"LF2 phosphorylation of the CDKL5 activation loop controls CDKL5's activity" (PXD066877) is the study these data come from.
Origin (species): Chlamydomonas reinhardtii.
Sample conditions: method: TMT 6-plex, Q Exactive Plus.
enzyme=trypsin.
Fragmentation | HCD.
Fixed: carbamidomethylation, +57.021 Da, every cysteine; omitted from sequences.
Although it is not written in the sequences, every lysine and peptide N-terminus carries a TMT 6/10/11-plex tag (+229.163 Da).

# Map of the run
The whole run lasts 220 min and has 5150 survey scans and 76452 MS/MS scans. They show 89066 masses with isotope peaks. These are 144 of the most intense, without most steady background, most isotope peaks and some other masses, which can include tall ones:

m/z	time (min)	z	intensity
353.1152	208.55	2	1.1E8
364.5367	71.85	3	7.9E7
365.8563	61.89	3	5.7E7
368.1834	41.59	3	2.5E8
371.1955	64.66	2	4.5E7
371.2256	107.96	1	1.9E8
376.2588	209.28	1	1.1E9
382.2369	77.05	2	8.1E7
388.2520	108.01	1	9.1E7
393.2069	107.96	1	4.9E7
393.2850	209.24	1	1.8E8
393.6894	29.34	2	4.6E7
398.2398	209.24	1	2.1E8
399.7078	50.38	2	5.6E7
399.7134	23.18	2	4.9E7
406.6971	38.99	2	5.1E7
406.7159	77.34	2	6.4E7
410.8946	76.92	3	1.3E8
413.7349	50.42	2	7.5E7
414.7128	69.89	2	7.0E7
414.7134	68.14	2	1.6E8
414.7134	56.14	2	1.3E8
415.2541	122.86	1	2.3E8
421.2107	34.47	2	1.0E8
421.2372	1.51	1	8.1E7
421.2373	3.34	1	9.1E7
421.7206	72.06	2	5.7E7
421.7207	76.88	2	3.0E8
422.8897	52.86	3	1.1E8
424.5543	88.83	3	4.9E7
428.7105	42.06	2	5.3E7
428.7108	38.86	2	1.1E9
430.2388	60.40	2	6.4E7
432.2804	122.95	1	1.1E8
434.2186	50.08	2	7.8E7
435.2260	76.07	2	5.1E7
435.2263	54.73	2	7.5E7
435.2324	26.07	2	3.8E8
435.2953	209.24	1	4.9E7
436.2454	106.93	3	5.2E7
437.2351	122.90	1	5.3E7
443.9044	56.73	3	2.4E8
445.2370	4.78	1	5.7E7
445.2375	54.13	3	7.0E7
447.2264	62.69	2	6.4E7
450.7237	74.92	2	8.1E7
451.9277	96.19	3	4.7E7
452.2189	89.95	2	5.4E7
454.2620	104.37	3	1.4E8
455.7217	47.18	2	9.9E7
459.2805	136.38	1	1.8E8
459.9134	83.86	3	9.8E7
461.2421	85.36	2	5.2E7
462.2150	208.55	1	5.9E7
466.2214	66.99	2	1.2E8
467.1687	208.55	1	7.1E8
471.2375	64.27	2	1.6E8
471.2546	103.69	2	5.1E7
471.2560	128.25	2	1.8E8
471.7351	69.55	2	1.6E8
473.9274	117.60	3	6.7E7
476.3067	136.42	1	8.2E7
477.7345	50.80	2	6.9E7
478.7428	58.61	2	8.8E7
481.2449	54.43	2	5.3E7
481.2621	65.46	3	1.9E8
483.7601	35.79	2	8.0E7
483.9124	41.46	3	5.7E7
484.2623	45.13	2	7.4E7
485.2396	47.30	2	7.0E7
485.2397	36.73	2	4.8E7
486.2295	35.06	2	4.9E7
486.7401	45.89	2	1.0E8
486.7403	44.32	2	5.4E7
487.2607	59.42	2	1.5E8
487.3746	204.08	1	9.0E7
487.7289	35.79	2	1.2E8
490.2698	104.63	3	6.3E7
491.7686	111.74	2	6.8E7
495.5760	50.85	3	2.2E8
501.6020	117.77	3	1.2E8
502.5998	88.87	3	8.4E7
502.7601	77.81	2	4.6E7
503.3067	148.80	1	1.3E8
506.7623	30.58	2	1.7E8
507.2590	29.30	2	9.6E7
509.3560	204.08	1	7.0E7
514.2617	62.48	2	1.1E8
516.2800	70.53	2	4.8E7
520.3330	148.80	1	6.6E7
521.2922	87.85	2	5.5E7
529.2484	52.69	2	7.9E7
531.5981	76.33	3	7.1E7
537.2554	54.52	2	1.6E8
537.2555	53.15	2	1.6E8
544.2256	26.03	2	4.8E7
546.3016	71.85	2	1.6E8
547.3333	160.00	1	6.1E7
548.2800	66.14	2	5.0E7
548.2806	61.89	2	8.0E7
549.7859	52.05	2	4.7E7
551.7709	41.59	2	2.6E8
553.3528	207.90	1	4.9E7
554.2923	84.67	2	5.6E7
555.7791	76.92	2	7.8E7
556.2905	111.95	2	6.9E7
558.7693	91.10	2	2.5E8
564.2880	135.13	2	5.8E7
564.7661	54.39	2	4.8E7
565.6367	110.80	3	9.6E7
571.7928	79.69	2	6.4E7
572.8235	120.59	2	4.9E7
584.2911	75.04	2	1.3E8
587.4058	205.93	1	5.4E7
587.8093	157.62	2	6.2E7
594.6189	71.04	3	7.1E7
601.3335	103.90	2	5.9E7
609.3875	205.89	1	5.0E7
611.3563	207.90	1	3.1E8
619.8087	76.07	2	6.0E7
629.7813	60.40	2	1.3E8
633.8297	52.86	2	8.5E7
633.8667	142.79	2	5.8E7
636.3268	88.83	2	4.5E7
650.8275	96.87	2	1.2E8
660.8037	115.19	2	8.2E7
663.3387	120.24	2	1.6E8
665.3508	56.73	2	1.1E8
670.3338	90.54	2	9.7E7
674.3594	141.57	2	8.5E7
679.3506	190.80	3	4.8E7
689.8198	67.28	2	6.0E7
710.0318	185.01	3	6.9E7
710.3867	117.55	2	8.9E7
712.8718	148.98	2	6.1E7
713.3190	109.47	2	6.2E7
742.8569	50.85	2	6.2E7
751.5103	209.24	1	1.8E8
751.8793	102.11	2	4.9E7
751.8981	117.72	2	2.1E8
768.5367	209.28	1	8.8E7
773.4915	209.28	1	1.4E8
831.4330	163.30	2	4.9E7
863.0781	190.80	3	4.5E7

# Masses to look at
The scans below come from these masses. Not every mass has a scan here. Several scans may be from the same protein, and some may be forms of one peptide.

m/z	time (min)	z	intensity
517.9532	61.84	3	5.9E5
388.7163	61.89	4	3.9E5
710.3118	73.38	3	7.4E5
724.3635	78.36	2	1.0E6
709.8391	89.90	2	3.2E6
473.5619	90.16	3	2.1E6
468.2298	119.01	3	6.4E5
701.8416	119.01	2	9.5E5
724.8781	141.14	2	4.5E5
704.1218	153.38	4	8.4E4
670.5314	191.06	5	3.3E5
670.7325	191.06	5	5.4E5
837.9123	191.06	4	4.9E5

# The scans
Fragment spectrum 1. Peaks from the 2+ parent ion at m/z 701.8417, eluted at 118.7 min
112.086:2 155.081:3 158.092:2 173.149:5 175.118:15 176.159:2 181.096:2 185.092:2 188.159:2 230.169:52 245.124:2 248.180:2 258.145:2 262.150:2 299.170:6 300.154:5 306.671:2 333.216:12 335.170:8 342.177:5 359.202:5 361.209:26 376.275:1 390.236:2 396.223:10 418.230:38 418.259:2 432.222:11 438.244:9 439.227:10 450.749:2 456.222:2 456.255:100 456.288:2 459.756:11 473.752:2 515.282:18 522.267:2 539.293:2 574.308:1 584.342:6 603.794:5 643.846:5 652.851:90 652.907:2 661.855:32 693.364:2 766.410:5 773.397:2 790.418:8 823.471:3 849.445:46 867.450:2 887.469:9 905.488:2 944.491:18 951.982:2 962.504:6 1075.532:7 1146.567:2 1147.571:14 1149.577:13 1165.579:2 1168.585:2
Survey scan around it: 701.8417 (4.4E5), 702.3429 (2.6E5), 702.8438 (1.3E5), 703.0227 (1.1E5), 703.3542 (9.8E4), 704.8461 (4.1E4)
Fragment matches: 175.118 = y1 | 262.150 = y2 | 359.202 = y3 | 456.255 = y4 | 361.209 = b1 | 418.230 = b2 | 515.282 = b3 | 766.410 = b6 | 158.092 = y1-NH3 | 245.124 = y2-NH3 | 342.177 = y3-NH3 | 438.244 = y4-H2O | 439.227 = y4-NH3 | 539.293 = y5-H3PO4 | 693.364 = y7-H3PO4 | 790.418 = y8-H3PO4 | 887.469 = y9-H3PO4 | 944.491 = y10-H3PO4 | 849.445 = b7-H3PO4 | 333.216 = a1 | 390.236 = a2 | 652.851 = prec-H3PO4^2 | 155.081 = int(GP) | 185.092 = int(PS) | 112.086 = immonium R-NH3 | 230.169 = cleaved tag
Top candidate: MGPPPGT[Phospho]PPSR
Estimated confidence: firm, 99%
Not ruled out: -

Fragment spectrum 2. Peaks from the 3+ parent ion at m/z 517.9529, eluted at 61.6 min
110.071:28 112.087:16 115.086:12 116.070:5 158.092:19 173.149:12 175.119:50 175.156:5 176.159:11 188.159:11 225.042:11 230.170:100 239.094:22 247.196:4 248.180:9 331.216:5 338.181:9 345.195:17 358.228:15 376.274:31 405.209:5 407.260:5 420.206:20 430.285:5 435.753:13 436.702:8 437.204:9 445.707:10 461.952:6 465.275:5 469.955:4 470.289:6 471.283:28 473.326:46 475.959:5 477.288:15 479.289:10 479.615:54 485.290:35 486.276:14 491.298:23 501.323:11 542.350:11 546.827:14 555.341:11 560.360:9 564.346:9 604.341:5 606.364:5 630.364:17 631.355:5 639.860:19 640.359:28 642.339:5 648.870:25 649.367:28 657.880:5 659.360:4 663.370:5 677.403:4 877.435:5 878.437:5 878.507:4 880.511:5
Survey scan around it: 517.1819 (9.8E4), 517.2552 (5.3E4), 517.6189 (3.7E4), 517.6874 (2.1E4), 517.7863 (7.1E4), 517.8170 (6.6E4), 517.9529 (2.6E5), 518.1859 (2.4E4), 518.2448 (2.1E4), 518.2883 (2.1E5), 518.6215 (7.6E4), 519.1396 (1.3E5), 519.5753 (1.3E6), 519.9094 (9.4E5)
Fragment matches: 376.274 = y1 | 473.326 = y2 | 345.195 = b1 | 659.360 = b4 | 542.350 = y3-H3PO4 | 555.341 = y8-H3PO4^2 | 642.339 = b4-NH3 | 485.290 = prec-H3PO4^3 | 112.087 = immonium R-NH3 | 230.170 = cleaved tag
Top candidate: DASRPRS[Phospho]PK
Estimated confidence: fair, 75%
Not ruled out: DAS[Phospho]RPRSPK - speculative, 5%

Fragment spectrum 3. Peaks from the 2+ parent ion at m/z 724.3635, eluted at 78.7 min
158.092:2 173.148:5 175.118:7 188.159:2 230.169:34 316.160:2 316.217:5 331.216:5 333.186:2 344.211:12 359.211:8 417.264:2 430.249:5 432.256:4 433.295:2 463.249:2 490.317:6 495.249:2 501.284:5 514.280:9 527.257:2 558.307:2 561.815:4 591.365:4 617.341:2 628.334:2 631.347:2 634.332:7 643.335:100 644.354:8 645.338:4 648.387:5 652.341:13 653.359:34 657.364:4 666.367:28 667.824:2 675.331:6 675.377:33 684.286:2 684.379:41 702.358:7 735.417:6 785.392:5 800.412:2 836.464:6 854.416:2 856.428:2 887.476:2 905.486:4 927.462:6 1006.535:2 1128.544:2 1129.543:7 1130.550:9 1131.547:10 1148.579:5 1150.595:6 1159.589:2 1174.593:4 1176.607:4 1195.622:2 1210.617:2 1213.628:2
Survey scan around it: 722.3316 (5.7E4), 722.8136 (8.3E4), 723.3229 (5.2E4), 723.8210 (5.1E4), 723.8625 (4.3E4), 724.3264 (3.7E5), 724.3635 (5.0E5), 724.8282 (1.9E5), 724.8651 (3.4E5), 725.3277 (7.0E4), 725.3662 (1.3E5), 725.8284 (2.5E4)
Fragment matches: 433.295 = y2 | 490.317 = y3 | 591.365 = y4 | 648.387 = y5 | 735.417 = y6 | 836.464 = y7 | 344.211 = b1 | 905.486 = y8-H3PO4 | 1006.535 = y9-H3PO4 | 514.280 = b3-H3PO4 | 702.358 = b5-H3PO4 | 316.217 = a1 | 417.264 = a2 | 675.377 = prec-H3PO4^2 | 230.169 = cleaved tag
Top candidate: NTS[Phospho]TSGTGGK
Estimated confidence: fair, 75%
Not ruled out: NT[Phospho]STSGTGGK - speculative, 25%

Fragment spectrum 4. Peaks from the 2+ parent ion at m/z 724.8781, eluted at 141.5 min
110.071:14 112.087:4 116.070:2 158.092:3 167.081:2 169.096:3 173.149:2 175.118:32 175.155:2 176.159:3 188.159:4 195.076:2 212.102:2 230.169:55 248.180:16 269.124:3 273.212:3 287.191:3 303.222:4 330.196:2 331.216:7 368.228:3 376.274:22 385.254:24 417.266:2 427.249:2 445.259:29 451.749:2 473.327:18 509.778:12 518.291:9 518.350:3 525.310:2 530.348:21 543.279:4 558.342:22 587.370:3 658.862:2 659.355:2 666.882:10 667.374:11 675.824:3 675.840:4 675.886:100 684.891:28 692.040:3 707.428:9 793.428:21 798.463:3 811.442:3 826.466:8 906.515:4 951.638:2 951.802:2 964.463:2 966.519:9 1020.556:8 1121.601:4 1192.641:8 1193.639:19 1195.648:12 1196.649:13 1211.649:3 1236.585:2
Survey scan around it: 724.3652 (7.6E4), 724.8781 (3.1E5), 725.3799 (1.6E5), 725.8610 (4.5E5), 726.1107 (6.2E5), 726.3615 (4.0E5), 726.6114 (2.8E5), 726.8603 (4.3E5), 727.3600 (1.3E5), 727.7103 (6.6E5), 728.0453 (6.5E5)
Fragment matches: 175.118 = y1 | 385.254 = y3 | 331.216 = b1 | 445.259 = b2 | 558.342 = b3 | 826.466 = b6 | 158.092 = y1-NH3 | 368.228 = y3-NH3 | 525.310 = y5-H3PO4 | 793.428 = y8-H3PO4 | 906.515 = y9-H3PO4 | 1020.556 = y10-H3PO4 | 427.249 = b2-H2O | 966.519 = b8-H3PO4 | 303.222 = a1 | 417.266 = a2 | 530.348 = a3 | 798.463 = a6 | 675.886 = prec-H3PO4^2 | 269.124 = int(PGN) | 112.087 = immonium R-NH3 | 230.169 = cleaved tag
Top candidate: TNLPGNAS[Phospho]PLR
Estimated confidence: firm, 99%
Not ruled out: -

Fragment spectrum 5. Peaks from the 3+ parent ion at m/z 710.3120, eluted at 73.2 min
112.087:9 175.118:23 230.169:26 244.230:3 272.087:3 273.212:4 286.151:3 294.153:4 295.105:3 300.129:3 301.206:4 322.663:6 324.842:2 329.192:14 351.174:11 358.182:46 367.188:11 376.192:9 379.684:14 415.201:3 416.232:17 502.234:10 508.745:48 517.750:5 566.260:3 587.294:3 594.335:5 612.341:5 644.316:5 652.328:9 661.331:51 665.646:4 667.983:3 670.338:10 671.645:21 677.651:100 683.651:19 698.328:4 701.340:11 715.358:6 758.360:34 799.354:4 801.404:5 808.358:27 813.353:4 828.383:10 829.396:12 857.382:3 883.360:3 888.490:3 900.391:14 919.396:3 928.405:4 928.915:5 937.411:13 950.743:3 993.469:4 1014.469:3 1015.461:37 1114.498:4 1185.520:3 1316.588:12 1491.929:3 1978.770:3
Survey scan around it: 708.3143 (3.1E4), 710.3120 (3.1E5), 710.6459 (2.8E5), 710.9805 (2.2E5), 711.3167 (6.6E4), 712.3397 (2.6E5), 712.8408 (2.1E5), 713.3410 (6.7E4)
Fragment matches: 175.118 = y1 | 376.192 = y4 | 301.206 = b1 | 416.232 = b2 | 587.294 = b5 | 644.316 = b6 | 701.340 = b7 | 758.360 = b8 | 829.396 = b9 | 1015.461 = b11 | 1316.588 = b14 | 358.182 = y4-H2O | 502.234 = y6-H3PO4 | 715.358 = y8-H3PO4 | 508.745 = y11-H3PO4^2 | 566.260 = y12-H3PO4^2 | 808.358 = y20-H3PO4^2 | 828.383 = b18-H3PO4^2 | 928.915 = b21-H3PO4^2 | 273.212 = a1 | 801.404 = a9 | 677.651 = prec-H3PO4^3 | 112.087 = immonium R-NH3 | 230.169 = cleaved tag
Top candidate: ADGGGGGGAADVSDGRGS[Phospho]GGSR
Estimated confidence: firm, 98%
Not ruled out: -

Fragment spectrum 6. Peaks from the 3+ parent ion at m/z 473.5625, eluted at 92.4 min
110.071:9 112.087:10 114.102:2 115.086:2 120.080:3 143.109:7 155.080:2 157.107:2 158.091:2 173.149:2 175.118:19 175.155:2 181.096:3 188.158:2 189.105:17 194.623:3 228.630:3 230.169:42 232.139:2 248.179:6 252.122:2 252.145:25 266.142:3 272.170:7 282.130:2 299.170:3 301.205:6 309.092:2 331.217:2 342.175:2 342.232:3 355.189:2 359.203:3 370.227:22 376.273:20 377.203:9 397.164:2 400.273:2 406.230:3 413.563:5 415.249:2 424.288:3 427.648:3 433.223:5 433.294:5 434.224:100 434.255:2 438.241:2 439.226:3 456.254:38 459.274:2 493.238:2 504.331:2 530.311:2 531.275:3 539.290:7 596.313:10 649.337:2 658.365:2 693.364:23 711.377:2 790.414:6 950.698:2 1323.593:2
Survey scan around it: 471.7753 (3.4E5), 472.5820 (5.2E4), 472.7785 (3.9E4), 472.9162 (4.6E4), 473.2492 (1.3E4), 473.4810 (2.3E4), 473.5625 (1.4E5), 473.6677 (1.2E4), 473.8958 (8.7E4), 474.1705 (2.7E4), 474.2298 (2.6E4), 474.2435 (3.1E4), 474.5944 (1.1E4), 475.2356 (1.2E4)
Relative to scan 1, the neutral mass is about 16.00 Da heavier. Shared peaks include that scan's y1, y3 and y4. Moved by the same mass: scan 1's b1 to 377.203, b2 to 434.224, b3 to 531.275.
Fragment matches: 175.118 = y1 | 359.203 = y3 | 456.254 = y4 | 228.630 = y4^2 | 377.203 = b1 | 434.224 = b2 | 531.275 = b3 | 157.107 = y1-H2O | 158.091 = y1-NH3 | 342.175 = y3-NH3 | 438.241 = y4-H2O | 439.226 = y4-NH3 | 539.290 = y5-H3PO4 | 596.313 = y6-H3PO4 | 693.364 = y7-H3PO4 | 790.414 = y8-H3PO4 | 370.227 = b2-CH4SO | 406.230 = a2 | 155.080 = int(GP) | 112.087 = immonium R-NH3 | 230.169 = cleaved tag
Top candidate: M[Oxidation]GPPPGT[Phospho]PPSR
Estimated confidence: firm, 99%
Not ruled out: -

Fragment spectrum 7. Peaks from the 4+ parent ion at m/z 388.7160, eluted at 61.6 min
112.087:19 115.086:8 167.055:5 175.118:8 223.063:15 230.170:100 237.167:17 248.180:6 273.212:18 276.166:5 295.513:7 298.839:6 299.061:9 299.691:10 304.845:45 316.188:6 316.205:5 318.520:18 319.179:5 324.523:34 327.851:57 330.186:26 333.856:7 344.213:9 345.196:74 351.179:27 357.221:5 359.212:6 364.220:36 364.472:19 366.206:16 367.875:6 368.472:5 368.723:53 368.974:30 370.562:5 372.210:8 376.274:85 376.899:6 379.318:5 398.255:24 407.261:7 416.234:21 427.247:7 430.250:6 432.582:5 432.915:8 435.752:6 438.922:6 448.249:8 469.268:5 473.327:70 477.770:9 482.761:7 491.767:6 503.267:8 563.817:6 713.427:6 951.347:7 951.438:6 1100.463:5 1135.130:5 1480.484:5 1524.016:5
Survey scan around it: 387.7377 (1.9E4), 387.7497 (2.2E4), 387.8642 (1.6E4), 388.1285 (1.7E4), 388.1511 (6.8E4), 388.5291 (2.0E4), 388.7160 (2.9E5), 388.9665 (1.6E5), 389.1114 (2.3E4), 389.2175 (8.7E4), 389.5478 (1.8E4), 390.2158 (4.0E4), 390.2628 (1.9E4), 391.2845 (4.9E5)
Fragment matches: 376.274 = y1 | 473.327 = y2 | 237.167 = y2^2 | 345.196 = b1 | 416.234 = b2 | 503.267 = b3 | 330.186 = b4^2 | 304.845 = b6^3 | 398.255 = y5-H3PO4^2 | 448.249 = b6-NH3^2 | 364.220 = prec-H3PO4^4 | 112.087 = immonium R-NH3 | 230.170 = cleaved tag | 364.472 = prec-H3PO4^4 M+1
Top candidate: DASRPRS[Phospho]PK
Estimated confidence: good, 95%
Not ruled out: -

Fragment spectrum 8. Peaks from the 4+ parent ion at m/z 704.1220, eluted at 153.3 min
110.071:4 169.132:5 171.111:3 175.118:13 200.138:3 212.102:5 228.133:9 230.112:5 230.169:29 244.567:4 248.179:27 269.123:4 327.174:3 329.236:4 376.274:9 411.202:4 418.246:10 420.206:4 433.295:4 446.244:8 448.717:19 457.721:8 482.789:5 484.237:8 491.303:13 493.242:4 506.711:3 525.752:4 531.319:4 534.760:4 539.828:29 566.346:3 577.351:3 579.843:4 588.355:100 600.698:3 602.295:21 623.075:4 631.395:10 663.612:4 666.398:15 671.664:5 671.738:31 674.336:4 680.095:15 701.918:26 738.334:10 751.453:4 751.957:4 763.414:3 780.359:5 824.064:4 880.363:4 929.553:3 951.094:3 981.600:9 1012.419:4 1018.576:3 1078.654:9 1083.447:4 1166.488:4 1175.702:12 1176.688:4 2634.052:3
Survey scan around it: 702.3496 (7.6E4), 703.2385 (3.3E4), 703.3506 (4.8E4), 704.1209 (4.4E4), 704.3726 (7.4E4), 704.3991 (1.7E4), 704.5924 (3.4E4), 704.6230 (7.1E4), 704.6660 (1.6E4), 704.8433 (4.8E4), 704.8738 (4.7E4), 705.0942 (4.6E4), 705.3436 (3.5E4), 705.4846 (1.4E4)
Fragment matches: 376.274 = y1 | 433.295 = y2 | 631.395 = y4 | 981.600 = y7 | 491.303 = y7^2 | 1078.654 = y8 | 539.828 = y8^2 | 1175.702 = y9 | 588.355 = y9^2 | 666.398 = y11^2 | 701.918 = y12^2 | 751.453 = y13^2 | 446.244 = b2 | 1012.419 = b8 | 1083.447 = b9 | 482.789 = y7-NH3^2 | 531.319 = y8-NH3^2 | 579.843 = y9-NH3^2 | 602.295 = b4-H3PO4 | 880.363 = b6-H2O | 1166.488 = b10-H2O | 418.246 = a2 | 171.111 = int(VA) | 200.138 = int(QV-CO) | 212.102 = int(TQ-H2O) | 228.133 = int(QV) | 230.112 = int(TQ) | 230.169 = cleaved tag | 751.957 = y13^2 M+1
Top candidate: DTSS[Phospho]PTGGATQVAGVPPPPRPTGK
Estimated confidence: fair, 80%
Not ruled out: DTS[Phospho]SPTGGATQVAGVPPPPRPTGK - speculative, 20%

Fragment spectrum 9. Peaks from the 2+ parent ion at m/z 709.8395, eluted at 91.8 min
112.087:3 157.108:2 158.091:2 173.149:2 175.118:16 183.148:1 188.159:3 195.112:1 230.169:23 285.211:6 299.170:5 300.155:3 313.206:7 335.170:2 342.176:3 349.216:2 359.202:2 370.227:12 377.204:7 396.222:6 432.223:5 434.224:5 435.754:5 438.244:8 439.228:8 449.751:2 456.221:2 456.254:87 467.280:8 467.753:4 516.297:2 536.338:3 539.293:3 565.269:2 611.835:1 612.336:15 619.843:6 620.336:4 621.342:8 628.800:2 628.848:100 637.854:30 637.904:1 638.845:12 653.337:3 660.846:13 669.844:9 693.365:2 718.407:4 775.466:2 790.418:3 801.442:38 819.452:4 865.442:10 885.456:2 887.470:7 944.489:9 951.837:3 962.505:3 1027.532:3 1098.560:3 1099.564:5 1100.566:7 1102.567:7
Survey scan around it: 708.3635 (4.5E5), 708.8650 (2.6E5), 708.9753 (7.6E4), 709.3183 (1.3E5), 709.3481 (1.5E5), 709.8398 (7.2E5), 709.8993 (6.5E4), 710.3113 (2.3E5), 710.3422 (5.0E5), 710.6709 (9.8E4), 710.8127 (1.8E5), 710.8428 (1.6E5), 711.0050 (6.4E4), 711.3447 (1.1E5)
The same neutral mass as scan 6, at another charge. The peaks in common include that scan's b1, b2, y1, y3 and y4.
Fragment matches: 175.118 = y1 | 359.202 = y3 | 456.254 = y4 | 377.204 = b1 | 434.224 = b2 | 157.108 = y1-H2O | 158.091 = y1-NH3 | 342.176 = y3-NH3 | 438.244 = y4-H2O | 439.228 = y4-NH3 | 539.293 = y5-H3PO4 | 693.365 = y7-H3PO4 | 790.418 = y8-H3PO4 | 887.470 = y9-H3PO4 | 944.489 = y10-H3PO4 | 370.227 = b2-CH4SO | 467.280 = b3-CH4SO | 718.407 = b6-CH4SO | 865.442 = b7-H3PO4 | 660.846 = prec-H3PO4^2 | 112.087 = immonium R-NH3 | 230.169 = cleaved tag
Top candidate: M[Oxidation]GPPPGT[Phospho]PPSR
Estimated confidence: firm, 99%
Not ruled out: -

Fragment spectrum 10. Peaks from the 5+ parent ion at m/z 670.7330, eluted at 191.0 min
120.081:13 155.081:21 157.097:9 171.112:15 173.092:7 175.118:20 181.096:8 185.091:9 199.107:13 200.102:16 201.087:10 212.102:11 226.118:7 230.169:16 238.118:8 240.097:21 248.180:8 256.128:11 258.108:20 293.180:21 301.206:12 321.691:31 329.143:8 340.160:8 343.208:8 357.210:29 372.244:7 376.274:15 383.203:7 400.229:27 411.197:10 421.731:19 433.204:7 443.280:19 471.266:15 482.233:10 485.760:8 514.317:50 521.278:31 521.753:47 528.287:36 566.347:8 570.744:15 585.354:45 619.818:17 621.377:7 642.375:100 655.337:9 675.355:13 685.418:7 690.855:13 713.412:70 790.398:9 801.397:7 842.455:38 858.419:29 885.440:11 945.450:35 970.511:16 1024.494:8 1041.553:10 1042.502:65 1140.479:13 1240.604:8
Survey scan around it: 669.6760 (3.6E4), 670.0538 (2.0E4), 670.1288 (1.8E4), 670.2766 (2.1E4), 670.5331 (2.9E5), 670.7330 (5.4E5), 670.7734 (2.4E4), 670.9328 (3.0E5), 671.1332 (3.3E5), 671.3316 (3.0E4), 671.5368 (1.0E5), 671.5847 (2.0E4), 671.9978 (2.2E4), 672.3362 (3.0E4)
Fragment matches: 175.118 = y1 | 343.208 = y3 | 400.229 = y4 | 471.266 = y5 | 528.287 = y6 | 675.355 = y7 | 1140.479 = y12 | 570.744 = y12^2 | 301.206 = b1 | 372.244 = b2 | 443.280 = b3 | 514.317 = b4 | 585.354 = b5 | 642.375 = b6 | 713.412 = b7 | 842.455 = b8 | 970.511 = b9 | 1041.553 = b10 | 383.203 = y4-NH3 | 801.397 = y9-H3PO4 | 858.419 = y10-H3PO4 | 945.450 = y11-H3PO4 | 1042.502 = y12-H3PO4 | 521.753 = y12-H3PO4^2 | 1240.604 = y14-H3PO4 | 685.418 = a7 | 155.081 = int(GP) | 157.097 = int(PS-CO) | 171.112 = int(GL) | 173.092 = int(AT) | 181.096 = int(PT-H2O) | 185.091 = int(PS) | 199.107 = int(PT) | 200.102 = int(QA) | 201.087 = int(AE) | 226.118 = int(AGP) | 238.118 = int(TGP-H2O) | 240.097 = int(EQ-H2O) | 256.128 = int(TGP) | 258.108 = int(EQ) | 329.143 = int(AEQ) | 357.210 = int(LAAT) | 120.081 = immonium F | 230.169 = cleaved tag
Top candidate: AAAAAGAEQAGTGAAAAGLAATGPTPSGGS[Phospho]FGAGPAR selected as M+1
Estimated confidence: firm, 98%
Not ruled out: -

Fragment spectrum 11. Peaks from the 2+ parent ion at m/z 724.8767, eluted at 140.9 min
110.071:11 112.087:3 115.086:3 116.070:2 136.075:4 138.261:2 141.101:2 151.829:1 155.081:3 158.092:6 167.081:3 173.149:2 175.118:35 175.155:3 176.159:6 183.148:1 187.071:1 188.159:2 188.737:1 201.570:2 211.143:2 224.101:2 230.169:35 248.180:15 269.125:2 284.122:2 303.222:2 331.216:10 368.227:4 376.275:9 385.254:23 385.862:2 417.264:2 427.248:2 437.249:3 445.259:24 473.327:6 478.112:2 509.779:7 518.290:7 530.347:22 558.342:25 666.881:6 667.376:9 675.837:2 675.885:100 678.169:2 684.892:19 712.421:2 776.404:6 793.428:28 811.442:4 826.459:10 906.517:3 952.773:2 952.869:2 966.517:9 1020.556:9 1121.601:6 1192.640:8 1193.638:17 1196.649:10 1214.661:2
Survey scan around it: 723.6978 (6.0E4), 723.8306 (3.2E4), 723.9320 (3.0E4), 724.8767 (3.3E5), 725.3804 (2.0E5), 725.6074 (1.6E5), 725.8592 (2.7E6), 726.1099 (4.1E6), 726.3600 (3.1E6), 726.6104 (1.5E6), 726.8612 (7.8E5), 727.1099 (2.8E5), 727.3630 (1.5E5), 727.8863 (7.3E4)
The same precursor as scan 4. Recurring here: that scan's b1, b2, b3, b6, y1 and y3.
Fragment matches: 175.118 = y1 | 385.254 = y3 | 331.216 = b1 | 445.259 = b2 | 558.342 = b3 | 712.421 = b5 | 826.459 = b6 | 158.092 = y1-NH3 | 368.227 = y3-NH3 | 793.428 = y8-H3PO4 | 906.517 = y9-H3PO4 | 1020.556 = y10-H3PO4 | 427.248 = b2-H2O | 966.517 = b8-H3PO4 | 303.222 = a1 | 417.264 = a2 | 530.347 = a3 | 675.885 = prec-H3PO4^2 | 155.081 = int(PG) | 183.148 = int(LP-CO) | 211.143 = int(LP) | 269.125 = int(PGN) | 112.087 = immonium R-NH3 | 230.169 = cleaved tag
Top candidate: TNLPGNAS[Phospho]PLR
Estimated confidence: firm, 99%
Not ruled out: -

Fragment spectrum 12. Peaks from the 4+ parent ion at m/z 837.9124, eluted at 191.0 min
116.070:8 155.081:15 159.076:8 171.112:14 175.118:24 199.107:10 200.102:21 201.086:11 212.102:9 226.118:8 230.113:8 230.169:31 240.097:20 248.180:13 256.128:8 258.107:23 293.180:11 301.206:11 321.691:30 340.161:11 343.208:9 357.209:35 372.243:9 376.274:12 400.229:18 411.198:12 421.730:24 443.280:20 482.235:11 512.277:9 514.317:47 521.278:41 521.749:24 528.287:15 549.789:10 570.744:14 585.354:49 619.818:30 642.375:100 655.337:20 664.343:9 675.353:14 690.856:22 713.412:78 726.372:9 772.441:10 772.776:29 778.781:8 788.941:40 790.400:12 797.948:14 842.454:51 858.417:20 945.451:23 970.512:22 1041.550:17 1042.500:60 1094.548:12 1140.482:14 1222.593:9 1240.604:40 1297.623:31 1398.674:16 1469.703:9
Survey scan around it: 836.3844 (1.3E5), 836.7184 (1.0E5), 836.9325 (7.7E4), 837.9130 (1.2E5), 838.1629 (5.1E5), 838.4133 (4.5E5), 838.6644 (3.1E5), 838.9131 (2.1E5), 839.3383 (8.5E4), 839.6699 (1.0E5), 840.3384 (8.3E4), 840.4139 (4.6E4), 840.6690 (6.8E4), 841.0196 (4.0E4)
Fragment matches: 175.118 = y1 | 343.208 = y3 | 400.229 = y4 | 528.287 = y6 | 675.353 = y7 | 1140.482 = y12 | 570.744 = y12^2 | 301.206 = b1 | 372.243 = b2 | 443.280 = b3 | 514.317 = b4 | 585.354 = b5 | 642.375 = b6 | 713.412 = b7 | 842.454 = b8 | 970.512 = b9 | 1041.550 = b10 | 858.417 = y10-H3PO4 | 945.451 = y11-H3PO4 | 1042.500 = y12-H3PO4 | 1240.604 = y14-H3PO4 | 1297.623 = y15-H3PO4 | 1398.674 = y16-H3PO4 | 1469.703 = y17-H3PO4 | 155.081 = int(GP) | 159.076 = int(GT) | 171.112 = int(GL) | 199.107 = int(PT) | 200.102 = int(QA) | 201.086 = int(AE) | 212.102 = int(AGT-H2O) | 226.118 = int(AGP) | 230.113 = int(AGT) | 240.097 = int(EQ-H2O) | 256.128 = int(TGP) | 258.107 = int(EQ) | 357.209 = int(LAAT) | 230.169 = cleaved tag
Top candidate: AAAAAGAEQAGTGAAAAGLAATGPTPSGGS[Phospho]FGAGPAR
Estimated confidence: good, 95%
Not ruled out: -

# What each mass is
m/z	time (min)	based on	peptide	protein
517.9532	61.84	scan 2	DASRPRS[Phospho]PK (site uncertain)	Uncharacterized protein (A0A2K3DDJ9)
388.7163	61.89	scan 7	DASRPRS[Phospho]PK	Uncharacterized protein (A0A2K3DDJ9)
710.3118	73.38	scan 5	ADGGGGGGAADVSDGRGS[Phospho]GGSR	Uncharacterized protein (A0A2K3DDJ9)
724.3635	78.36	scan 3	NTS[Phospho]TSGTGGK (site uncertain)	Uncharacterized protein (A0A2K3DKC5)
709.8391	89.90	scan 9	M[Oxidation]GPPPGT[Phospho]PPSR	EF-hand domain-containing protein (A0A2K3CV82)
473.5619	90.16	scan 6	M[Oxidation]GPPPGT[Phospho]PPSR	EF-hand domain-containing protein (A0A2K3CV82)
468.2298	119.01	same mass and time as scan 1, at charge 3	MGPPPGT[Phospho]PPSR	EF-hand domain-containing protein (A0A2K3CV82)
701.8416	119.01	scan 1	MGPPPGT[Phospho]PPSR	EF-hand domain-containing protein (A0A2K3CV82)
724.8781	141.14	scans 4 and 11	TNLPGNAS[Phospho]PLR	EF-hand domain-containing protein (A0A2K3CV82)
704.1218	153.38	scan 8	DTSS[Phospho]PTGGATQVAGVPPPPRPTGK (site uncertain)	Uncharacterized protein (A0A2K3DKC5)
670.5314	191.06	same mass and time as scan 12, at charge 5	AAAAAGAEQAGTGAAAAGLAATGPTPSGGS[Phospho]FGAGPAR	Uncharacterized protein (A0A2K3DKC5)
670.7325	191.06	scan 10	AAAAAGAEQAGTGAAAAGLAATGPTPSGGS[Phospho]FGAGPAR selected as M+1	Uncharacterized protein (A0A2K3DKC5)
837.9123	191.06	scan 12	AAAAAGAEQAGTGAAAAGLAATGPTPSGGS[Phospho]FGAGPAR	Uncharacterized protein (A0A2K3DKC5)

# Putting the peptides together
- Scans 1, 4, 6, 9 and 11: 2 peptides of EF-hand domain-containing protein (CHLRE_16g678350v5, A0A2K3CV82). These scans cover residues 244-254 and 270-280 of its 507 residues.
- Scans 2, 5 and 7: 2 peptides of Uncharacterized protein (CHLRE_09g390250v5, A0A2K3DDJ9). These scans cover residues 115-123 and 1094-1115 of its 1509 residues.
- Scans 3, 8, 10 and 12: 3 peptides of Uncharacterized protein (CHLRE_07g338200v5, A0A2K3DKC5). These scans cover residues 41-64, 334-370 and 430-439 of its 461 residues.